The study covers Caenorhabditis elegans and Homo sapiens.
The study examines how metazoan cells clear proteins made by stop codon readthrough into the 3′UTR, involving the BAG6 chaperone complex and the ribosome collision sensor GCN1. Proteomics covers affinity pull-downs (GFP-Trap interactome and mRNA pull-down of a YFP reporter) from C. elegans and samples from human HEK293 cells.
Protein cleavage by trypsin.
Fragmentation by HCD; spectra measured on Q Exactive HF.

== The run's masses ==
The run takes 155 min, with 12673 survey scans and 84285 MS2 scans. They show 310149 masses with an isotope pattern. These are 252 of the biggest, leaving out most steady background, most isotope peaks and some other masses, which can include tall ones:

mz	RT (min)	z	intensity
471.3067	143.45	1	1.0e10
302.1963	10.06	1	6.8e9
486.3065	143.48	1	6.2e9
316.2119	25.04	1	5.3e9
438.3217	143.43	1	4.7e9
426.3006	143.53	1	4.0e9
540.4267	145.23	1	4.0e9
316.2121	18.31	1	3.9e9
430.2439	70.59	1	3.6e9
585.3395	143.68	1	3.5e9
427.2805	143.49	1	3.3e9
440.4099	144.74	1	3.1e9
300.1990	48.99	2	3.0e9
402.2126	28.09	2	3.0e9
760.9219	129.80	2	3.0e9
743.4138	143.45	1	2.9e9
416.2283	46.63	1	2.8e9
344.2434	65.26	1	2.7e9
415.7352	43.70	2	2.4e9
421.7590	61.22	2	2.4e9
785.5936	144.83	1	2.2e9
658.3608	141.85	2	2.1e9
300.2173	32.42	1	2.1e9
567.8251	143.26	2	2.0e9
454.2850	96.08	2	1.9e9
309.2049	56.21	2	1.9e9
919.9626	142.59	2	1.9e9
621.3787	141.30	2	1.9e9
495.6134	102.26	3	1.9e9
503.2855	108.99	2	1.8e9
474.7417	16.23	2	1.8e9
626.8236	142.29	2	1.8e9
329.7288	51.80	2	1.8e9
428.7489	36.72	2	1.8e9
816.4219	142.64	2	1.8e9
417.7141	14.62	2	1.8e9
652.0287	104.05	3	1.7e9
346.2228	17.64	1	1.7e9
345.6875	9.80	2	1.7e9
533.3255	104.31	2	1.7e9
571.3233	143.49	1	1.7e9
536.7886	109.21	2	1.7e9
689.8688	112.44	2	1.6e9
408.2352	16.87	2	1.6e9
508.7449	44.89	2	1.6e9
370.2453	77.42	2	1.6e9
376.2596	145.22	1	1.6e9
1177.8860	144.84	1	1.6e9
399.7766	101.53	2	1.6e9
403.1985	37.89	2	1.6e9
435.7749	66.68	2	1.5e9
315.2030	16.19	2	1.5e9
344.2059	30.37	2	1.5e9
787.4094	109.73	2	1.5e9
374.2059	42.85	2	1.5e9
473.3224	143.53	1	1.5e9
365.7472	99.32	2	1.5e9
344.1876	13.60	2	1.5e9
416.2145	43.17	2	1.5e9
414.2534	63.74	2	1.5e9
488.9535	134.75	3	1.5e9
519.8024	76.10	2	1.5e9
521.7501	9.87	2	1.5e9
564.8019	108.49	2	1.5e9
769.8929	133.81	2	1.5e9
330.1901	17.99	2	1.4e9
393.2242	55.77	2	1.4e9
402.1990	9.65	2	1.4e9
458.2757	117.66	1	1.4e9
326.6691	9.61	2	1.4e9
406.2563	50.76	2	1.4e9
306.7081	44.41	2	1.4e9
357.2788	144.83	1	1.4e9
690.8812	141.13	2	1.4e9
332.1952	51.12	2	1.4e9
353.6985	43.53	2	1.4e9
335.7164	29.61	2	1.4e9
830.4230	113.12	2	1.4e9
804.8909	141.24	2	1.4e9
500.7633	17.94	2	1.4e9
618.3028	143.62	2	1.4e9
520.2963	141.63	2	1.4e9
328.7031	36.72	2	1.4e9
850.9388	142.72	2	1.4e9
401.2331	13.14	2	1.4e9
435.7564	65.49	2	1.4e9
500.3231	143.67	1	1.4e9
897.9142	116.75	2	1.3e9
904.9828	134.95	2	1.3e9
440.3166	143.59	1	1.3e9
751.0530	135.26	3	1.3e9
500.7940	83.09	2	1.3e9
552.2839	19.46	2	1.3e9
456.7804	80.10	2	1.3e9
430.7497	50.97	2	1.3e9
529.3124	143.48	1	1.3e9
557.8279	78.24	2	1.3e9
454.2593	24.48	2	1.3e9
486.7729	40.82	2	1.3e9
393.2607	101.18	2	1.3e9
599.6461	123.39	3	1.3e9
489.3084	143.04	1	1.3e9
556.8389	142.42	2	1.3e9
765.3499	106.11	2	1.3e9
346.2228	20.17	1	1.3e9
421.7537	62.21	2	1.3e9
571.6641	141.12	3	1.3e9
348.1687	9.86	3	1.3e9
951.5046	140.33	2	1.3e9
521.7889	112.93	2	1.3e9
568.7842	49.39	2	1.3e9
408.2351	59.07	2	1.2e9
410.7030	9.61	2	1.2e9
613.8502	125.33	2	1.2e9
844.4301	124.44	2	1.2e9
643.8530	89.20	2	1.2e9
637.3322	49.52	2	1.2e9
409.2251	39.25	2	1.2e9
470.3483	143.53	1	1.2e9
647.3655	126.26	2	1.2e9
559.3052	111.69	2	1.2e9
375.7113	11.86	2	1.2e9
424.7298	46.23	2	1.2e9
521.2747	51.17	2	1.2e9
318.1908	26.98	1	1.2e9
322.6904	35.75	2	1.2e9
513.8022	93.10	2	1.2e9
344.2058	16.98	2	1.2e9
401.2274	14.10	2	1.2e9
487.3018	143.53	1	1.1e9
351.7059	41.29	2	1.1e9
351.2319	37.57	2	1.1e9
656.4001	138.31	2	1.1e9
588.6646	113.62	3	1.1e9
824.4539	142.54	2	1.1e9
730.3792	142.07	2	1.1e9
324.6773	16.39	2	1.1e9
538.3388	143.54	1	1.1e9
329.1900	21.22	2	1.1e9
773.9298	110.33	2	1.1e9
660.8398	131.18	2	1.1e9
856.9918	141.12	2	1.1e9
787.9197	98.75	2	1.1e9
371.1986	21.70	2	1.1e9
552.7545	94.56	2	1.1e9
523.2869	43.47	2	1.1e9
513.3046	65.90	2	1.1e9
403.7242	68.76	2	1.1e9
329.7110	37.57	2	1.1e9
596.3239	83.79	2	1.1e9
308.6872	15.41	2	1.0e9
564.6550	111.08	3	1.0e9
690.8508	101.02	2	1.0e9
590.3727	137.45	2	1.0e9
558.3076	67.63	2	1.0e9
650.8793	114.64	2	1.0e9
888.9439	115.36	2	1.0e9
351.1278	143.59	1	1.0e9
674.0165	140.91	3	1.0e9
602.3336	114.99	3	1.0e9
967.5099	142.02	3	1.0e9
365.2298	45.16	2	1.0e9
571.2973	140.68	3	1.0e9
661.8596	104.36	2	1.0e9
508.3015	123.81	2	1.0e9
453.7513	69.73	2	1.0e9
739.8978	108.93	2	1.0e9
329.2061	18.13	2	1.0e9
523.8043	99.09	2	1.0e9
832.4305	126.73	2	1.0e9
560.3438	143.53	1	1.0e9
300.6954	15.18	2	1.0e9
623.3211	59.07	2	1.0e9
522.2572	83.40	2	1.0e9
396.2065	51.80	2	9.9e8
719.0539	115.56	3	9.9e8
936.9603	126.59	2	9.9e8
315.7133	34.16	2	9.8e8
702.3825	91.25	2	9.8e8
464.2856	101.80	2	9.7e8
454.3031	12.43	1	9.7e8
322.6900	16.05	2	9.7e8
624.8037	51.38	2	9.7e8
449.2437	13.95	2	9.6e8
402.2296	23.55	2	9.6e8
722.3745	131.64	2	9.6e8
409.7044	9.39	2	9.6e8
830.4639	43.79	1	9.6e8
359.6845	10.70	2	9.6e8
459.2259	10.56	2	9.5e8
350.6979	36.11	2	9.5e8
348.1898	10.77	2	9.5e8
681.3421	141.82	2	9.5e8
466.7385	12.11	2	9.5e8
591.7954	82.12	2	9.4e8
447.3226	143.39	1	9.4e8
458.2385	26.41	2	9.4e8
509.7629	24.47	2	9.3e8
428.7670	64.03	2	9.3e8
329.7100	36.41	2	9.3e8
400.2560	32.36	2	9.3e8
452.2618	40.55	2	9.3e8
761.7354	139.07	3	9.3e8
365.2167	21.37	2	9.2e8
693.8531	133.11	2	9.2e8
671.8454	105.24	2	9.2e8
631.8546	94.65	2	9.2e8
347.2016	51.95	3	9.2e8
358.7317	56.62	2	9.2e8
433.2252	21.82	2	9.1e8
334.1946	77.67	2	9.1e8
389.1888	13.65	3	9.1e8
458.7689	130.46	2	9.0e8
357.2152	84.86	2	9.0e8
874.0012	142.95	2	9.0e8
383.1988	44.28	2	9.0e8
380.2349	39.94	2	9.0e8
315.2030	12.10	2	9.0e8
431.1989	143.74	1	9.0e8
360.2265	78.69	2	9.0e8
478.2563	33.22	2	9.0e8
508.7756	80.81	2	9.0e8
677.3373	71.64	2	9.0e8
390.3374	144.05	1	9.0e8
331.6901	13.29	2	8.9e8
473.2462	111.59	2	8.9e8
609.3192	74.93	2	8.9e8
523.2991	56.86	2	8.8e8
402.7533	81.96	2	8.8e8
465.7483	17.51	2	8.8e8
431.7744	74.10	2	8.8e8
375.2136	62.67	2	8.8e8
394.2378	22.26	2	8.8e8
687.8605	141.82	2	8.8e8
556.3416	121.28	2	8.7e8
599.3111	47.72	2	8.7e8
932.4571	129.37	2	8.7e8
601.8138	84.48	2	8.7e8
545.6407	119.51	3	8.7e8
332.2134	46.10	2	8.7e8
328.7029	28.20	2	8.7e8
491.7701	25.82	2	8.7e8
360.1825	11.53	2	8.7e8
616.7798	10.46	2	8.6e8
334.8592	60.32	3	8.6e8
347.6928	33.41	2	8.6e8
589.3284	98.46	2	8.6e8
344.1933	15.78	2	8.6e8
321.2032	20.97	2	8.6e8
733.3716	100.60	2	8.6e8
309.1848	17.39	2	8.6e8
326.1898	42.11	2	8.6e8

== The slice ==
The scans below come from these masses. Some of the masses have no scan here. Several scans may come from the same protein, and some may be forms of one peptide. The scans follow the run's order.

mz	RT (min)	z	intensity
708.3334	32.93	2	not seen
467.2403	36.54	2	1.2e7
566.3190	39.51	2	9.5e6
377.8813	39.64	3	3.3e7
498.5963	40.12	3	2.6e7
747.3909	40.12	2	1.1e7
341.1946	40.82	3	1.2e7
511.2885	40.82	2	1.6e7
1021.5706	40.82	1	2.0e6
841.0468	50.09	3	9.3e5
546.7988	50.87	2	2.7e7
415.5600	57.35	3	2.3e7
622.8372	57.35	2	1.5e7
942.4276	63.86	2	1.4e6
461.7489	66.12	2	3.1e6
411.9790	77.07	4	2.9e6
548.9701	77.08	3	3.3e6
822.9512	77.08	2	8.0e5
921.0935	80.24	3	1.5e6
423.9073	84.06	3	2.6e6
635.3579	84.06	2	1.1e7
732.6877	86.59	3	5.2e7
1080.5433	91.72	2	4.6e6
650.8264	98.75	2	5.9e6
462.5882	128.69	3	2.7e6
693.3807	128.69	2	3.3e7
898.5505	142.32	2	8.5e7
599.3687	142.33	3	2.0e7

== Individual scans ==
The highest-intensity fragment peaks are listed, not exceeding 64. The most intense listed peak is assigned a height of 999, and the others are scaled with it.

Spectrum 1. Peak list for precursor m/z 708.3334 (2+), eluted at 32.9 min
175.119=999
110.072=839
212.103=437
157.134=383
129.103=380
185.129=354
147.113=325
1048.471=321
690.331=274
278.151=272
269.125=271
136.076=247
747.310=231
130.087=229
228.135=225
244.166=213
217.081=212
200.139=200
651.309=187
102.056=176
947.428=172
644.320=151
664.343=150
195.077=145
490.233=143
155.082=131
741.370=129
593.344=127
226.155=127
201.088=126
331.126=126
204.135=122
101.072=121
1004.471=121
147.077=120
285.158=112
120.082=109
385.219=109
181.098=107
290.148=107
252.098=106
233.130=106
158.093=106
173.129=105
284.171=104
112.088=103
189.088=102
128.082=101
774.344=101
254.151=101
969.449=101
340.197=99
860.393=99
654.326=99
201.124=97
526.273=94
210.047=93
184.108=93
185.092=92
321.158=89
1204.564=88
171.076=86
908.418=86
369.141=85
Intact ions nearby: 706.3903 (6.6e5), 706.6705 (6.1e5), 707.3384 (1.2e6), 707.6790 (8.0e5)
Best hit: NPGVTSISC[Carbamidomethyl]DTHK
Conf.: 99%
From: Sphingosine-1-phosphate lyase (spl-1, Q9Y194)
Assigned peaks:
110.07	immonium H
212.10	b2+
129.10	y1-H2O+
147.11	y1+
1048.47	y9+
269.13	b3+
747.31	y6+
130.09	y1-NH3+
651.31	y12++
947.43	y8+
195.08	b2-NH3+
385.22	y3+
252.10	b3-NH3+
284.17	y2+
254.15	int PGV
860.39	y7+
184.11	a2+
1204.56	y11+

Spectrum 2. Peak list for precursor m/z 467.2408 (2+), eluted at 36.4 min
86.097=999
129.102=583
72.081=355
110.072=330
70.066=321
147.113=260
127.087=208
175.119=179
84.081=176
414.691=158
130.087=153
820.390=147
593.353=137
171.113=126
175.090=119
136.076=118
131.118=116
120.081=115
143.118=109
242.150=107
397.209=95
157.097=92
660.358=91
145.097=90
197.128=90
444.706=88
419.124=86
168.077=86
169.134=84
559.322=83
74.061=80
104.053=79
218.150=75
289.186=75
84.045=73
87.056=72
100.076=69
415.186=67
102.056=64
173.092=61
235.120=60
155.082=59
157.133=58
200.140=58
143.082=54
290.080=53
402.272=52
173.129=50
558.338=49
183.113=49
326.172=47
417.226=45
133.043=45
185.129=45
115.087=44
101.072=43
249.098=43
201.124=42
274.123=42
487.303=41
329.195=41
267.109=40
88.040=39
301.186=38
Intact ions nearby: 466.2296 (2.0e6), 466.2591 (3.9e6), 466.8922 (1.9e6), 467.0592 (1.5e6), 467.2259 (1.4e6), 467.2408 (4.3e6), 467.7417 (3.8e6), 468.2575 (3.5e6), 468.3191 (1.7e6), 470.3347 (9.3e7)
Best hit: IC[Carbamidomethyl]EELAAK
Conf.: 99%
From: Sphingosine-1-phosphate lyase (spl-1, Q9Y194)
Assigned peaks:
86.10	immonium L/I
129.10	y1-H2O+
147.11	y1+
84.08	immonium K-NH3
130.09	y1-NH3+
820.39	y7+
660.36	y6+
419.12	int C[Carbamidomethyl]EE
218.15	y2+
289.19	y3+
84.05	immonium E-H2O
102.06	immonium E
200.14	y2-H2O+
402.27	y4+
133.04	immonium C(cam)
201.12	y2-NH3+
274.12	b2+

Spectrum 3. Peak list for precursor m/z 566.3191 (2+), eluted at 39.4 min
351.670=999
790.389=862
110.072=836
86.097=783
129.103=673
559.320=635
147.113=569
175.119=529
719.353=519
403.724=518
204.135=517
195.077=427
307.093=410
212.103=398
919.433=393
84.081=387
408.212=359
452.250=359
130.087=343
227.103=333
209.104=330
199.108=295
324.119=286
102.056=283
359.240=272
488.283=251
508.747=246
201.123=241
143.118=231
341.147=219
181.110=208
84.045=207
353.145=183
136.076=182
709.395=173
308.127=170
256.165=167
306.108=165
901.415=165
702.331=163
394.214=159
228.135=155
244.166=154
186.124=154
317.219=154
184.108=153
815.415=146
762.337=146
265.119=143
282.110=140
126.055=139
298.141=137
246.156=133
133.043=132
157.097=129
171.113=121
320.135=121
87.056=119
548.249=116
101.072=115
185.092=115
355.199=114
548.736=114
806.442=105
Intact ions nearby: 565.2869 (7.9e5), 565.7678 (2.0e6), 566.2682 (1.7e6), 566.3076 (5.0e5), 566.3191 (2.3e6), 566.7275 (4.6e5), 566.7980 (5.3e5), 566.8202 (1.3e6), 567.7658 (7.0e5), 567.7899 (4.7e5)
Best hit: HAEHINLLGK
Conf.: 99%
From: Sphingosine-1-phosphate lyase (spl-1, Q9Y194)
Assigned peaks:
351.67	b6++
110.07	immonium H
86.10	immonium L/I
129.10	y1-H2O+
147.11	y1+
204.14	y2+
84.08	immonium K-NH3
408.21	b7++
130.09	y1-NH3+
209.10	b2+
102.06	immonium E
181.11	a2+
84.05	immonium E-H2O
702.33	b6+
186.12	y2-H2O+
317.22	y3+
815.42	b7+
320.14	b3-H2O+
87.06	immonium N

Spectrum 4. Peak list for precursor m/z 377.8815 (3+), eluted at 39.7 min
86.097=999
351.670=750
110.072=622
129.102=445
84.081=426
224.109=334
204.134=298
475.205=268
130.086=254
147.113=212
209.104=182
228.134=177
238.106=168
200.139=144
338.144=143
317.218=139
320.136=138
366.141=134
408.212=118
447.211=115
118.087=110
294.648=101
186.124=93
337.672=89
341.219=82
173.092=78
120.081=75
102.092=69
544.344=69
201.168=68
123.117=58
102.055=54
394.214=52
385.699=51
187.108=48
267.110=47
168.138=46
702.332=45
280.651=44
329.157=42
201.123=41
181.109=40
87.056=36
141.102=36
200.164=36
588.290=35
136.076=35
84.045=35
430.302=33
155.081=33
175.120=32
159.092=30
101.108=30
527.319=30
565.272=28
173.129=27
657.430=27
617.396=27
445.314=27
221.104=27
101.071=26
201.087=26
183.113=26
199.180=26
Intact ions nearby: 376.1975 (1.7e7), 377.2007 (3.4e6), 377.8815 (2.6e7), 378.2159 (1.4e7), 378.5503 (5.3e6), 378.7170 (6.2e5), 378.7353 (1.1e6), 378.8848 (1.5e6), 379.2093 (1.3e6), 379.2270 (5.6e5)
Same neutral mass as scan 3, in a different charge state and at about the same time. Recurring here: scan 3's b2+, b6+, b6++, b7++, y1+, y2+ and y3+.
Best hit: HAEHINLLGK
Conf.: 99%
From: Sphingosine-1-phosphate lyase (spl-1, Q9Y194)
Assigned peaks:
86.10	immonium L/I
351.67	b6++
110.07	immonium H
129.10	y1-H2O+
84.08	immonium K-NH3
204.13	y2+
475.21	b4+
130.09	y1-NH3+
147.11	y1+
209.10	b2+
228.13	int IN
238.11	b4++
200.14	int IN-CO
338.14	b3+
317.22	y3+
320.14	b3-H2O+
408.21	b7++
447.21	a4+
294.65	b5++
186.12	y2-H2O+
341.22	int INL
173.09	int AE-CO
544.34	y5+
102.06	immonium E
187.11	y2-NH3+
267.11	int EH
702.33	b6+
181.11	a2+
87.06	immonium N
588.29	b5+
84.05	immonium E-H2O
430.30	y4+
101.11	immonium K
527.32	y5-NH3+
657.43	y6+
201.09	int AE

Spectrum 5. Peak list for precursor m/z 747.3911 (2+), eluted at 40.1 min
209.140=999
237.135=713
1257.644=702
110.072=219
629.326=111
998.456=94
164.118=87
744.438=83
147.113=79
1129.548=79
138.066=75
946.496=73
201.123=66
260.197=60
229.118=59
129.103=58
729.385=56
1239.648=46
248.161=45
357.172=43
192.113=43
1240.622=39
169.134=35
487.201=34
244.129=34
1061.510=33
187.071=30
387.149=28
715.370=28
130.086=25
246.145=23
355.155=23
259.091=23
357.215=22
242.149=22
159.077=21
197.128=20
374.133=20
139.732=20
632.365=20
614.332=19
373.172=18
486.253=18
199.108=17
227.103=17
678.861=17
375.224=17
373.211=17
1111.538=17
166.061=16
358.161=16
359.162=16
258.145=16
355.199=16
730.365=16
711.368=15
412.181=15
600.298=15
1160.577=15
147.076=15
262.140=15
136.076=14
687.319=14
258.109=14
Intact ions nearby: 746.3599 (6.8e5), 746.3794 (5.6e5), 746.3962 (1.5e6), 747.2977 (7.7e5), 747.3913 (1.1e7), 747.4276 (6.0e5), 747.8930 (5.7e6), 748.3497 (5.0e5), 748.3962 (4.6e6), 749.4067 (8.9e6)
Best hit: HVPVDSDNRVDLK
Conf.: 99%
From: Sphingosine-1-phosphate lyase (spl-1, Q9Y194)
Assigned peaks:
209.14	a2+
237.14	b2+
1257.64	y11+
110.07	immonium H
629.33	y11++
744.44	y6+
147.11	y1+
946.50	y8+
201.12	int DL-CO
260.20	y2+
229.12	int DL
129.10	y1-H2O+
1240.62	y11-NH3+
169.13	int VP-CO
130.09	y1-NH3+
357.22	y3-H2O+
197.13	int VP
678.86	y12++
375.22	y3+

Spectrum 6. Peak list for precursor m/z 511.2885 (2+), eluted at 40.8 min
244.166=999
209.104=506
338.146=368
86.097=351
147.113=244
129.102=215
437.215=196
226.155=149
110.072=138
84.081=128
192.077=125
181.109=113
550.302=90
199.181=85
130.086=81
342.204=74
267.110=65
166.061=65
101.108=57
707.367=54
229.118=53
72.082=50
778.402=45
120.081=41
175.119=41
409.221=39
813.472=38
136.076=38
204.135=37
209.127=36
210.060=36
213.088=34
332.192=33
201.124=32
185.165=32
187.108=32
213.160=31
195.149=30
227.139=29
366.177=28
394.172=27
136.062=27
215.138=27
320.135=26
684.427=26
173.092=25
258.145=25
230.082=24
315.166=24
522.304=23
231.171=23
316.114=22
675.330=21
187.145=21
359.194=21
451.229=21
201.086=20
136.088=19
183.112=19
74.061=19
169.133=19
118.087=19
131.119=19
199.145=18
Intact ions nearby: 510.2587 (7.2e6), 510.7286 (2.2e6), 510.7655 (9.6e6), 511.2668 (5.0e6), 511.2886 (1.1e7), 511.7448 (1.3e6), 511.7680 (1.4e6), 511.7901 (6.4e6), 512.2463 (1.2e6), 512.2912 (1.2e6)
Best hit: AHEVLLDPK
Conf.: 99%
From: J domain-containing protein (dnj-9, P91243)
Assigned peaks:
244.17	y2+
209.10	b2+
338.15	b3+
86.10	immonium L/I
147.11	y1+
129.10	y1-H2O+
437.22	b4+
226.16	y2-H2O+
110.07	immonium H
84.08	immonium K-NH3
181.11	a2+
550.30	b5+
130.09	y1-NH3+
342.20	int EVL
267.11	int HE
101.11	immonium K
229.12	int EV
72.08	immonium V
778.40	b7+
409.22	a4+
813.47	y7+
213.09	int DP
332.19	b6++
201.12	int EV-CO
185.17	int VL-CO
213.16	int VL
227.14	y2-NH3+
366.18	int HEV
320.14	b3-H2O+
684.43	y6+
522.30	a5+
359.19	y3+

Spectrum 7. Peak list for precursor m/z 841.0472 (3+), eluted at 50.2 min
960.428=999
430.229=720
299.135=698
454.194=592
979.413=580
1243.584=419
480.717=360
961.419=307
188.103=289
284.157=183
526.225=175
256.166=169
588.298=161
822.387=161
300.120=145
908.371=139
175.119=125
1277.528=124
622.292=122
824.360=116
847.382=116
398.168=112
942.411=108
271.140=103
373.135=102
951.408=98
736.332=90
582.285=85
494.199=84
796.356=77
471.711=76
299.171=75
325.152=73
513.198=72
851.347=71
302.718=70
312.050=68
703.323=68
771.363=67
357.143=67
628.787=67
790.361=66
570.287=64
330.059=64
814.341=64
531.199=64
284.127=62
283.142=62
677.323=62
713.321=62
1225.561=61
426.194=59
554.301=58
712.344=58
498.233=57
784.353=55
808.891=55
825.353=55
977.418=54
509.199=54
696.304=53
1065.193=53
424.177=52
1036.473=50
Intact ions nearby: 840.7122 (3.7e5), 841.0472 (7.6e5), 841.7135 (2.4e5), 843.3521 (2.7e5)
Best hit: unidentified

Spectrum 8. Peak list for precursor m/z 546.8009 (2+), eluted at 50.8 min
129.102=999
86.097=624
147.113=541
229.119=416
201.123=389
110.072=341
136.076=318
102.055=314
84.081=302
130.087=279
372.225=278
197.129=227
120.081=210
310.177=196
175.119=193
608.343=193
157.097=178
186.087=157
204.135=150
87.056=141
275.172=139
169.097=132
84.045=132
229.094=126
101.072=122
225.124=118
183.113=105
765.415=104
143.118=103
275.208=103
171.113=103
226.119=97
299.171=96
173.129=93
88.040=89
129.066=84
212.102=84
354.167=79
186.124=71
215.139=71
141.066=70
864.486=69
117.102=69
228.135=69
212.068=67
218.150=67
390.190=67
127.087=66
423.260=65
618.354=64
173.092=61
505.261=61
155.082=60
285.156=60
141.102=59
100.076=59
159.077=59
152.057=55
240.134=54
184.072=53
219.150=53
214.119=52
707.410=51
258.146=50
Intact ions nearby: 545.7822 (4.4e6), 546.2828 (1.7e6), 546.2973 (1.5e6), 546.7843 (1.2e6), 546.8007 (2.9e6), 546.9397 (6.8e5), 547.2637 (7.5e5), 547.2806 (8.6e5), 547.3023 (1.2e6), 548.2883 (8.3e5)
Best hit: VEVFIDDKK
Conf.: 99%
From: NADH-ubiquinone oxidoreductase 75 kDa subunit, mitochondrial (nuo-5, Q9N4Y8)
Assigned peaks:
129.10	y1-H2O+
86.10	immonium L/I
147.11	y1+
229.12	b2+
201.12	a2+
102.06	immonium E
84.08	immonium K-NH3
130.09	y1-NH3+
372.23	y3-H2O+
120.08	immonium F
310.18	b3-H2O+
84.05	immonium E-H2O
765.42	y6+
275.21	y2+
88.04	immonium D
864.49	y7+
505.26	y4+

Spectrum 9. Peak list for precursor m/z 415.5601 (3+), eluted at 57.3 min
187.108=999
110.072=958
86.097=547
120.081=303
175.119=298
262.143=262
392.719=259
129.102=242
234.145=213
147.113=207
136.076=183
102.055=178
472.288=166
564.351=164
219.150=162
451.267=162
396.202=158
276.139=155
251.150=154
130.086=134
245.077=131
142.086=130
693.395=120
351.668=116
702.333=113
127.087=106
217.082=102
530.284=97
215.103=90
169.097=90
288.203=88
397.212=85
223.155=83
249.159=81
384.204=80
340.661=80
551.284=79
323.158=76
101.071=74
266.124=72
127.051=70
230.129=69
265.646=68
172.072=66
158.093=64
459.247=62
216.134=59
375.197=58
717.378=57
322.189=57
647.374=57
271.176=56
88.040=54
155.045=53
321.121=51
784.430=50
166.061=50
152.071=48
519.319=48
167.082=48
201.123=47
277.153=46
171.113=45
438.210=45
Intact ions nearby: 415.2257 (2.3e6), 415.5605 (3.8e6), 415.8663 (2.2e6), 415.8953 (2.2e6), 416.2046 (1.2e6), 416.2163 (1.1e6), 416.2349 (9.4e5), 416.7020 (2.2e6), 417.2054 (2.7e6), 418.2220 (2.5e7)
Best hit: DVFVHQTAISK
Conf.: 95%
From: CSD domain-containing protein (cey-3, P91398)
Assigned peaks:
187.11	a2+
110.07	immonium H
86.10	immonium L/I
120.08	immonium F
392.72	y7++
129.10	y1-H2O+
234.15	y2+
147.11	y1+
130.09	y1-NH3+
215.10	b2+
384.20	y7-NH3++
101.07	immonium Q
266.12	int HQ
216.13	y2-H2O+
647.37	y6+
88.04	a1+
784.43	y7+
519.32	y5+
201.12	y4-NH3++
438.21	int HQTA

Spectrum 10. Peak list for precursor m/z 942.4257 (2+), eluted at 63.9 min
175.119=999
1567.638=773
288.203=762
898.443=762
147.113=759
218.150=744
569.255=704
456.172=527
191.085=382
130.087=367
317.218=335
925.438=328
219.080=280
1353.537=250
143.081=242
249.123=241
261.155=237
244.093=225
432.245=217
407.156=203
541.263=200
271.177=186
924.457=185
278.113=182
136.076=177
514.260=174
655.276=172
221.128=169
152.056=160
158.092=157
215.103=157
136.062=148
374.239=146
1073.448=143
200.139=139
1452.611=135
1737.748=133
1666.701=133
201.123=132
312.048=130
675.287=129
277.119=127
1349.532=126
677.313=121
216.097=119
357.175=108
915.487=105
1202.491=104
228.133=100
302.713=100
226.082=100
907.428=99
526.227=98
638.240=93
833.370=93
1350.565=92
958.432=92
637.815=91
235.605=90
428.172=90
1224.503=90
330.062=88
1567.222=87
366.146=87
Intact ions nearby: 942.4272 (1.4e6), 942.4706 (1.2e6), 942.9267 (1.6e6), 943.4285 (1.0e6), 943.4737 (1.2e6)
Best hit: SMFEDNSREQEVDVAK
Conf.: 99%
From: J domain-containing protein (dnj-9, P91243)
Assigned peaks:
1567.64	b13+
147.11	y1+
218.15	y2+
191.09	a2+
130.09	y1-NH3+
317.22	y3+
219.08	b2+
1353.54	b11+
432.25	y4+
200.14	y2-H2O+
1452.61	b12+
1737.75	b15+
1666.70	b14+
201.12	y2-NH3+
357.18	int QEV
637.82	y11++
1224.50	b10+
366.15	b3+

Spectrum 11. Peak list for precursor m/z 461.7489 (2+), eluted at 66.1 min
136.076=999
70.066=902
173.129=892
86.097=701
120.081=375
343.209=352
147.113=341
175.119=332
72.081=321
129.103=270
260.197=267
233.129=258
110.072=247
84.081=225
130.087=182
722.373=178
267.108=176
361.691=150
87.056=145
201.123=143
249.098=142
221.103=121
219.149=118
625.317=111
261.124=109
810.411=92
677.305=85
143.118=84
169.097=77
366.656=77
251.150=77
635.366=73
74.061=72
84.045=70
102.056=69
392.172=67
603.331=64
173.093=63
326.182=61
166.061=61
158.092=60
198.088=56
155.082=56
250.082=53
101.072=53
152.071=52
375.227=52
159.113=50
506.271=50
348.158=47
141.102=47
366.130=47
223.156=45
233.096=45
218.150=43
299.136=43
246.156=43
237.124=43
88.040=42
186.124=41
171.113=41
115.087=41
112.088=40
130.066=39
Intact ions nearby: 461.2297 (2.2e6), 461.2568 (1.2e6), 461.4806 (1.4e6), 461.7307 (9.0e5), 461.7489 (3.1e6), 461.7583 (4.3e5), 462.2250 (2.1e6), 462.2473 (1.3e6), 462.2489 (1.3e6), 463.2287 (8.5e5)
Best hit: SLPYSDLK
Conf.: 95%
From: NADH-ubiquinone oxidoreductase 75 kDa subunit, mitochondrial (nuo-5, Q9N4Y8)
Assigned peaks:
136.08	immonium Y
70.07	immonium P
173.13	a2+
86.10	immonium L/I
147.11	y1+
129.10	y1-H2O+
260.20	y2+
233.13	int PY-CO
84.08	immonium K-NH3
130.09	y1-NH3+
722.37	y6+
361.69	y6++
201.12	b2+
625.32	y5+
261.12	int PY
375.23	y3+
348.16	int PYS
366.13	int YSD
88.04	immonium D

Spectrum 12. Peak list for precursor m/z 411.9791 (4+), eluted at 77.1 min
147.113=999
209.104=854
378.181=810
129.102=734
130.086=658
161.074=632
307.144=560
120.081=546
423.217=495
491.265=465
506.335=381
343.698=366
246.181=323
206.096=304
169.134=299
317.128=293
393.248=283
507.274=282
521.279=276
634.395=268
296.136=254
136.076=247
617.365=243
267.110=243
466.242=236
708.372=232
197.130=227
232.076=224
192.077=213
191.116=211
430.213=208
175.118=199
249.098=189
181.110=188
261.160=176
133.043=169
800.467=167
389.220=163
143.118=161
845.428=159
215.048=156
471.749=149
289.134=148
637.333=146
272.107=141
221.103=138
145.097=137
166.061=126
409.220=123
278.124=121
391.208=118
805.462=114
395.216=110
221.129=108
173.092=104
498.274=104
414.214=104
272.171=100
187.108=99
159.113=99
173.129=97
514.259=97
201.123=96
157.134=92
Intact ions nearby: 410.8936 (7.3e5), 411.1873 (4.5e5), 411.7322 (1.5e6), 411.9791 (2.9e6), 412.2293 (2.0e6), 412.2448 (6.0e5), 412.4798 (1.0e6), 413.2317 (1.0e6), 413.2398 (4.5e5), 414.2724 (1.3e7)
Best hit: AHSLGIEHPVILAC[Carbamidomethyl]K
Conf.: 99%
From: Sphingosine-1-phosphate lyase (spl-1, Q9Y194)
Assigned peaks:
147.11	y1+
209.10	b2+
378.18	y3+
129.10	y1-H2O+
130.09	y1-NH3+
307.14	y2+
423.22	b8++
491.27	y4+
343.70	y6-NH3++
169.13	int PV-CO
521.28	b10++
296.14	b3+
267.11	int EH
466.24	b5+
708.37	b7+
197.13	int PV
232.08	int AC[Carbamidomethyl]
249.10	int EH-H2O
181.11	a2+
133.04	immonium C(cam)
800.47	y7+
845.43	b8+
289.13	y2-H2O+
409.22	b4+
278.12	b3-H2O+
391.21	b4-H2O+
414.21	b8-H2O++
173.13	int SL-CO
201.12	int SL

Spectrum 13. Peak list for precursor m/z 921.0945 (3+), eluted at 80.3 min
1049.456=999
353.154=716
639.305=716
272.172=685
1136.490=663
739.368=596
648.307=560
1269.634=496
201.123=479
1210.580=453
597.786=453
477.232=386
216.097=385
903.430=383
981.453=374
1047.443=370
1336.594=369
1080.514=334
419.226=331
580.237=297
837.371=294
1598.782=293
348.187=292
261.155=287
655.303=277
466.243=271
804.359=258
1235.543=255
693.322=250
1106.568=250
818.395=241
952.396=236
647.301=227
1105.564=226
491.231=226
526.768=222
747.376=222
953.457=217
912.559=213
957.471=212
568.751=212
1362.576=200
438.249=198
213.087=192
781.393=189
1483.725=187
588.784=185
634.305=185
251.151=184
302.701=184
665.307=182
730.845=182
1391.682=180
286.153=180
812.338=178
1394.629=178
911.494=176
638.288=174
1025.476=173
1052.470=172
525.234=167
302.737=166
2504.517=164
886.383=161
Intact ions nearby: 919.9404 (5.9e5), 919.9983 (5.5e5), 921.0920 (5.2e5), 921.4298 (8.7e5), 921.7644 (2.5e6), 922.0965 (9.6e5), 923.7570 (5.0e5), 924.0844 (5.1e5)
Best hit: no peptide assigned

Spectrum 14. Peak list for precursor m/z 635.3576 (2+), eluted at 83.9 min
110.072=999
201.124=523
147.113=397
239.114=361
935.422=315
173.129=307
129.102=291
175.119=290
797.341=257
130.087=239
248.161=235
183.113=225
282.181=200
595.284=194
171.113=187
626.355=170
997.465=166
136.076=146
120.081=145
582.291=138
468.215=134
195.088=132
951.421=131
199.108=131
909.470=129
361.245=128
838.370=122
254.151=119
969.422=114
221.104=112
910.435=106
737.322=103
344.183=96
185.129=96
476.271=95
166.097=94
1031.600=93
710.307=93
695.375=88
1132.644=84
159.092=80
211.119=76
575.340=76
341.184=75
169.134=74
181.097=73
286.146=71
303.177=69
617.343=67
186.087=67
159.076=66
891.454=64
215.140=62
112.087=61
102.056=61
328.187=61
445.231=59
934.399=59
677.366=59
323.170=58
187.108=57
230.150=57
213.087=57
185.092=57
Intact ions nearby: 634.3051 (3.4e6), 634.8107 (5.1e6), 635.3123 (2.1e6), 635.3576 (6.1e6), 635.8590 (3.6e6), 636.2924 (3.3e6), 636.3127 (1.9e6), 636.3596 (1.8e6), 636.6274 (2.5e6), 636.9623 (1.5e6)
Best hit: HTTEIIVDLTK
Conf.: 99%
From: Sphingosine-1-phosphate lyase (spl-1, Q9Y194)
Assigned peaks:
110.07	immonium H
147.11	y1+
239.11	b2+
129.10	y1-H2O+
130.09	y1-NH3+
248.16	y2+
626.36	parent-H2O++
582.29	b5+
909.47	b8+
361.25	y3+
221.10	b2-H2O+
344.18	int TEI
476.27	y4+
1031.60	y9+
695.38	b6+
1132.64	y10+
211.12	a2+
575.34	y5+
891.45	b8-H2O+
102.06	immonium E
328.19	int IVD
445.23	int TTEI
677.37	b6-H2O+
230.15	y2-H2O+

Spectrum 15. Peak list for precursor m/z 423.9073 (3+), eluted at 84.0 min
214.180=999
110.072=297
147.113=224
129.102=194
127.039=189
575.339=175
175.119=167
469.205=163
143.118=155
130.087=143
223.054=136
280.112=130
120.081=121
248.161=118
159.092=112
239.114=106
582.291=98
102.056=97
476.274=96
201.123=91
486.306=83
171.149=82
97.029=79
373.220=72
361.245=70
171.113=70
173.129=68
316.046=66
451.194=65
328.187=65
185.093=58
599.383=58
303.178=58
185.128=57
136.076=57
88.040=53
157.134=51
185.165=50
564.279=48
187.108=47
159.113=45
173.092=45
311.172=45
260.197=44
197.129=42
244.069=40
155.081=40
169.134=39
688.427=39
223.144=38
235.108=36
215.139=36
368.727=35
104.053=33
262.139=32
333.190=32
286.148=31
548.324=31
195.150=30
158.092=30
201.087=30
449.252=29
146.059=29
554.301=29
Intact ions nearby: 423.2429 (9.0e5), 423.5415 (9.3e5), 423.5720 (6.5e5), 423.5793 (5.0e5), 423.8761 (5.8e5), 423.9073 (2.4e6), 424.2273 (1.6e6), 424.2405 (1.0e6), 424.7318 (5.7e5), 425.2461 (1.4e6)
Same neutral mass as scan 14, in a different charge state and at about the same time. Recurring here: scan 14's b2+, b5+, y1+, y2+, y3+, y4+ and y5+.
Best hit: HTTEIIVDLTK
Conf.: 99%
From: Sphingosine-1-phosphate lyase (spl-1, Q9Y194)
Assigned peaks:
110.07	immonium H
147.11	y1+
129.10	y1-H2O+
575.34	y5+
469.21	b4+
130.09	y1-NH3+
248.16	y2+
239.11	b2+
582.29	b5+
102.06	immonium E
476.27	y4+
361.25	y3+
451.19	b4-H2O+
328.19	int IVD
88.04	immonium D
564.28	b5-H2O+
688.43	y6+
235.11	b4++

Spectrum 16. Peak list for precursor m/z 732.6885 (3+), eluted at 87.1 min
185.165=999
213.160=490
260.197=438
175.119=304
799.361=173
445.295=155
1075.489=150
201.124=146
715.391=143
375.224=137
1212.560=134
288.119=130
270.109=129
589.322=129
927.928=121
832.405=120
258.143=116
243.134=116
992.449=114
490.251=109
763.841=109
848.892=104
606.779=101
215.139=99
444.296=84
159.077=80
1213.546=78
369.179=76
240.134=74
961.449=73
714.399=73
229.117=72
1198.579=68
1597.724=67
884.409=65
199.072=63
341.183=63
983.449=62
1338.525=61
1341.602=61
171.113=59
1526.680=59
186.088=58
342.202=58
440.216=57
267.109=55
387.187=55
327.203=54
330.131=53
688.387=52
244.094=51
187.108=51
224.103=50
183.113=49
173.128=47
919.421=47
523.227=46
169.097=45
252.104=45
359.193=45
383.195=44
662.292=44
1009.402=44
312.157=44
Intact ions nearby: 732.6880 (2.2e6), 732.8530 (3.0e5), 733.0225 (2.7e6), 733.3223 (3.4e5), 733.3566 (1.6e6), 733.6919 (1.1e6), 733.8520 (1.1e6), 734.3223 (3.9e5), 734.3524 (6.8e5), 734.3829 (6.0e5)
Best hit: unidentified

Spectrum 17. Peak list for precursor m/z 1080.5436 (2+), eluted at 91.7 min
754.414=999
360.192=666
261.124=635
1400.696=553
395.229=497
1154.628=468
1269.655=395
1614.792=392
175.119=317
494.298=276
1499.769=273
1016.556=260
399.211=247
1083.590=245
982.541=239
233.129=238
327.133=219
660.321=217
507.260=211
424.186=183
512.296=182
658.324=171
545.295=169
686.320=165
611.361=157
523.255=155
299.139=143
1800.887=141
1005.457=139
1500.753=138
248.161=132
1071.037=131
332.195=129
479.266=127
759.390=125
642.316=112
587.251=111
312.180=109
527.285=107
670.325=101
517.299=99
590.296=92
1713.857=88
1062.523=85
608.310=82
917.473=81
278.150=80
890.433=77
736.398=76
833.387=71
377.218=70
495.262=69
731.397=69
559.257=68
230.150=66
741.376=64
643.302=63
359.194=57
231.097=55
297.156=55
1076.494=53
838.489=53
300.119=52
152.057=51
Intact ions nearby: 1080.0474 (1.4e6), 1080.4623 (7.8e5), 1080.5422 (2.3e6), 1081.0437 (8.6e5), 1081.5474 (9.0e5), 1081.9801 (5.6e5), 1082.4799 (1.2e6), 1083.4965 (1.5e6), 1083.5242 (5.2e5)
Best hit: KTESVDVMDATGSNIVLSHR with an M+1 precursor
Conf.: 99%
From: NADH-ubiquinone oxidoreductase 75 kDa subunit, mitochondrial (nuo-5, Q9N4Y8)
Assigned peaks:
1400.70	y13+
1154.63	y11+
1269.66	y12+
1614.79	y15+
175.12	y1+
1499.77	y14+
399.21	y3+
1083.59	y10+
982.54	y9+
660.32	b6+
512.30	y4+
545.30	b5+
611.36	y5+
1800.89	y17+
1005.46	b9+
1071.04	parent-H2O++
759.39	b7+
642.32	b6-H2O+
312.18	y2+
527.29	b5-H2O+
517.30	a5+
1713.86	y16+
890.43	b8+
731.40	a7+
230.15	b2+
741.38	b7-H2O+
359.19	b3+
231.10	int TE
1076.49	b10+
838.49	y7+

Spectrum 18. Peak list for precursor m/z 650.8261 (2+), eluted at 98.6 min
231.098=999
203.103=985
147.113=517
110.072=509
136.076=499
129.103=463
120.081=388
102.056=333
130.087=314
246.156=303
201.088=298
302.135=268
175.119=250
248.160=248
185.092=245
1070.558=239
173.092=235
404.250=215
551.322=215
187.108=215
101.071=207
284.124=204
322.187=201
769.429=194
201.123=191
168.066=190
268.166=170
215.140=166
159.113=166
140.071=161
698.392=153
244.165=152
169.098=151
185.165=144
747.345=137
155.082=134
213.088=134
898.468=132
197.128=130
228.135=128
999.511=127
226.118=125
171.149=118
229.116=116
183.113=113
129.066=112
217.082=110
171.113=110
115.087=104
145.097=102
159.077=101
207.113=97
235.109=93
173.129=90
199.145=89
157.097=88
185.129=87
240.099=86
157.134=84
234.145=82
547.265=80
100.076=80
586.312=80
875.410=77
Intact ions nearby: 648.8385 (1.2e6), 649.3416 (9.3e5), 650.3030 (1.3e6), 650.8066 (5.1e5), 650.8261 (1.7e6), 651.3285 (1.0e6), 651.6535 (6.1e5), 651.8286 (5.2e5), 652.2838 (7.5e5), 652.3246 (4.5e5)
Best hit: TEATEAFFGVTK
Conf.: 99%
From: Probable coatomer subunit gamma (copg-1, Q22498)
Assigned peaks:
231.10	b2+
203.10	a2+
147.11	y1+
129.10	y1-H2O+
120.08	immonium F
102.06	immonium E
130.09	y1-NH3+
302.14	b3+
248.16	y2+
1070.56	y10+
404.25	y4+
551.32	y5+
284.12	b3-H2O+
769.43	y7+
698.39	y6+
213.09	b2-H2O+
898.47	y8+
999.51	y9+

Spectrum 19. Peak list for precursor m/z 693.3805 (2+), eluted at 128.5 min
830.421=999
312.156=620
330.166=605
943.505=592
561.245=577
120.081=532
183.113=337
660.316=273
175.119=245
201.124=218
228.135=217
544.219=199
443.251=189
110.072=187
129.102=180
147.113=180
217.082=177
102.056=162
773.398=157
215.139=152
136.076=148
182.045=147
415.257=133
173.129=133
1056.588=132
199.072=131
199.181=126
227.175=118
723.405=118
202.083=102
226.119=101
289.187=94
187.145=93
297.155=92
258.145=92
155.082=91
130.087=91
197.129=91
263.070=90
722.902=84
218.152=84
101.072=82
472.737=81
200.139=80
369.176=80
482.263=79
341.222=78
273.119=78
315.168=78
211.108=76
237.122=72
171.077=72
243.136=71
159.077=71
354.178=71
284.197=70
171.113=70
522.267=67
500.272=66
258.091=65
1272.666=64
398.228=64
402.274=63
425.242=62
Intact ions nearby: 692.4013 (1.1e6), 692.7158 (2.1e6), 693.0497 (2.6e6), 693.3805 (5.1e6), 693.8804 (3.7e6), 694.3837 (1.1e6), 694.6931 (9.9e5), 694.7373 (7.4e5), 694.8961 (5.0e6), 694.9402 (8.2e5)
Best hit: ISEILGLVPC[Carbamidomethyl]ER
Conf.: 99%
From: Probable coatomer subunit gamma (copg-1, Q22498)
Assigned peaks:
830.42	y7+
312.16	b3-H2O+
330.17	b3+
943.51	y8+
561.25	y4+
183.11	b2-H2O+
660.32	y5+
175.12	y1+
201.12	b2+
544.22	y4-NH3+
443.25	b4+
217.08	int SE
102.06	immonium E
773.40	y6+
215.14	int EI-CO
415.26	a4+
173.13	a2+
1056.59	y9+
199.07	int SE-H2O
199.18	int IL-CO
227.18	int IL
197.13	int VP
243.14	int EI
284.20	int ILG
171.11	int LG
258.09	int PC[Carbamidomethyl]
1272.67	y11+
425.24	b4-H2O+

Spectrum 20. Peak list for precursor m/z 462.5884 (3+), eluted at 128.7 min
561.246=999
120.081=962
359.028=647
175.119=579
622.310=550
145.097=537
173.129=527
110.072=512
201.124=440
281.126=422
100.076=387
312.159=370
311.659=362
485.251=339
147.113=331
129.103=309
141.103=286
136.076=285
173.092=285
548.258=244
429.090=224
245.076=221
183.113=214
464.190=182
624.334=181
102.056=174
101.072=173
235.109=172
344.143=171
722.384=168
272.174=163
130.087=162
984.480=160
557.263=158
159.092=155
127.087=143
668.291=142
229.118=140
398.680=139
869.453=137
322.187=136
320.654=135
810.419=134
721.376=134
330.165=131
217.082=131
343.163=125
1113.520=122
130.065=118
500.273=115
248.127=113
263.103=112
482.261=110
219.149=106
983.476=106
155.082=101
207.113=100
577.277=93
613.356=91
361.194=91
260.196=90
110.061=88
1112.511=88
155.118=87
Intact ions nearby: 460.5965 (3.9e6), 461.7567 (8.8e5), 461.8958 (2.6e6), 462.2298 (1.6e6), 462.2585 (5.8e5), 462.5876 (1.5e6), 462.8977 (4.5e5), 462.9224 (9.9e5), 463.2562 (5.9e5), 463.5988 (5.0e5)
The same neutral mass as scan 19, at another charge and at about the same time. Shared peaks include that scan's b2+, b3+, y1+ and y4+.
Best hit: ISEILGLVPC[Carbamidomethyl]ER
Conf.: 98%
From: Probable coatomer subunit gamma (copg-1, Q22498)
Assigned peaks:
561.25	y4+
175.12	y1+
173.13	a2+
201.12	b2+
281.13	y4++
312.16	b3-H2O+
183.11	b2-H2O+
464.19	y3+
102.06	immonium E
330.17	b3+
613.36	b6+
Likely also present: ATVEDFVHYFR (3+, m/z 461.90): b2+ 173.09, y2+ 322.19, y3+ 485.25, y4+ 622.31, y5+ 721.38, y7+ 983.48, y8+ 1112.51

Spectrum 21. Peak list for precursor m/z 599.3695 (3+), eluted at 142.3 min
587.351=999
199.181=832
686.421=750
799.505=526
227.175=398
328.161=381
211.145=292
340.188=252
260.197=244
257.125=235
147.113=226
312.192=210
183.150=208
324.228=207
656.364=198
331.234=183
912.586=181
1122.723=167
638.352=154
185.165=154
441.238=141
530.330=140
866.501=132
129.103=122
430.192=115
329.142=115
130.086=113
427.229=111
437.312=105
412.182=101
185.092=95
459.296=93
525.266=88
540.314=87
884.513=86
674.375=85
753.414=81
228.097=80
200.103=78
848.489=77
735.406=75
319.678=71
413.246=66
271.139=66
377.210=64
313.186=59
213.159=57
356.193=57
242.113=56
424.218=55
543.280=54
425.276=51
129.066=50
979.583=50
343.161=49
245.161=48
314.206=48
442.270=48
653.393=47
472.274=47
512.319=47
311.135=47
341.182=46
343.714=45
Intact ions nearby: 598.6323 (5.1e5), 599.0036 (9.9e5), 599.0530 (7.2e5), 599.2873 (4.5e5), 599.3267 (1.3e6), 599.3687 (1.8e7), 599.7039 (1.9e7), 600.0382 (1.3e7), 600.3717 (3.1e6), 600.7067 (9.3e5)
Best hit: ILSSATTPLIIVGAQALK
Conf.: 99%
From: NADH-ubiquinone oxidoreductase 75 kDa subunit, mitochondrial (nuo-5, Q9N4Y8)
Assigned peaks:
587.35	y6+
199.18	a2+
686.42	y7+
799.51	y8+
227.18	b2+
328.16	int GAQA
211.15	int PL
260.20	y2+
257.13	int GAQ
147.11	y1+
312.19	int TPL
183.15	int PL-CO
324.23	int PLI
656.36	b7-H2O+
331.23	y3+
912.59	y9+
1122.72	y11+
185.17	int IV-CO
530.33	y5+
866.50	b9-H2O+
129.10	y1-H2O+
130.09	y1-NH3+
437.31	int PLII
459.30	y4+
884.51	b9+
674.38	b7+
753.41	b8-H2O+
200.10	int AQ
271.14	int AQA
313.19	int QAL
213.16	int IV
356.19	int VGAQ
425.28	int TPLI
129.07	int GA
979.58	b10-H2O+
314.21	b3+
442.27	y4-NH3+
472.27	b5+
343.71	y7++

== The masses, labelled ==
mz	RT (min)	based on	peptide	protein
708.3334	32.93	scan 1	NPGVTSISC[Carbamidomethyl]DTHK	spl-1
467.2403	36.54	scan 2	IC[Carbamidomethyl]EELAAK	spl-1
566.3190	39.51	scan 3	HAEHINLLGK	spl-1
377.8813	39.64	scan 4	HAEHINLLGK	spl-1
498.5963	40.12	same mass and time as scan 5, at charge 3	HVPVDSDNRVDLK	spl-1
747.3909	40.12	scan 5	HVPVDSDNRVDLK	spl-1
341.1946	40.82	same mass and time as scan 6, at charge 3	AHEVLLDPK	dnj-9
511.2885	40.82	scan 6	AHEVLLDPK	dnj-9
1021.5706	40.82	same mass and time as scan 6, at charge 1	AHEVLLDPK	dnj-9
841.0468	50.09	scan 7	no label	-
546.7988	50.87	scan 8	VEVFIDDKK	nuo-5
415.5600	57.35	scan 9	DVFVHQTAISK	cey-3
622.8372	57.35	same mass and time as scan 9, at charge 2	DVFVHQTAISK	cey-3
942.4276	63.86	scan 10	SMFEDNSREQEVDVAK	dnj-9
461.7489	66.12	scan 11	SLPYSDLK	nuo-5
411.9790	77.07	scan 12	AHSLGIEHPVILAC[Carbamidomethyl]K	spl-1
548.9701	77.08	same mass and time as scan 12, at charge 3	AHSLGIEHPVILAC[Carbamidomethyl]K	spl-1
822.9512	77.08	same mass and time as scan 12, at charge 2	AHSLGIEHPVILAC[Carbamidomethyl]K	spl-1
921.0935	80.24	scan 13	no label	-
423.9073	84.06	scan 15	HTTEIIVDLTK	spl-1
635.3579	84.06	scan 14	HTTEIIVDLTK	spl-1
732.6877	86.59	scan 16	no label	-
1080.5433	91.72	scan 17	KTESVDVMDATGSNIVLSHR with an M+1 precursor	nuo-5
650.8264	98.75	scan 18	TEATEAFFGVTK	copg-1
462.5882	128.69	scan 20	ISEILGLVPC[Carbamidomethyl]ER	copg-1
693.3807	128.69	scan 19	ISEILGLVPC[Carbamidomethyl]ER	copg-1
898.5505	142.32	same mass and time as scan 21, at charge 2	ILSSATTPLIIVGAQALK	nuo-5
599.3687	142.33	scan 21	ILSSATTPLIIVGAQALK	nuo-5

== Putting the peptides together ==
- Scans 1, 2, 3, 4, 5, 12, 14 and 15: 6 peptides of Sphingosine-1-phosphate lyase (spl-1, Q9Y194). These scans cover residues 6-16, 148-157, 220-234, 253-265, 335-347 and 501-508 of its 552 residues.
- Scans 6 and 10: 2 peptides of J domain-containing protein (dnj-9, P91243). These scans cover residues 77-85 and 424-439 of its 564 residues.
- Scans 8, 11, 17 and 21: 4 peptides of NADH-ubiquinone oxidoreductase 75 kDa subunit, mitochondrial (nuo-5, Q9N4Y8). These scans cover residues 32-40, 250-269, 469-486 and 633-640 of its 729 residues.
- Scans 18, 19 and 20: 2 peptides of Probable coatomer subunit gamma (copg-1, Q22498). These scans cover residues 60-71 and 797-808 of its 870 residues.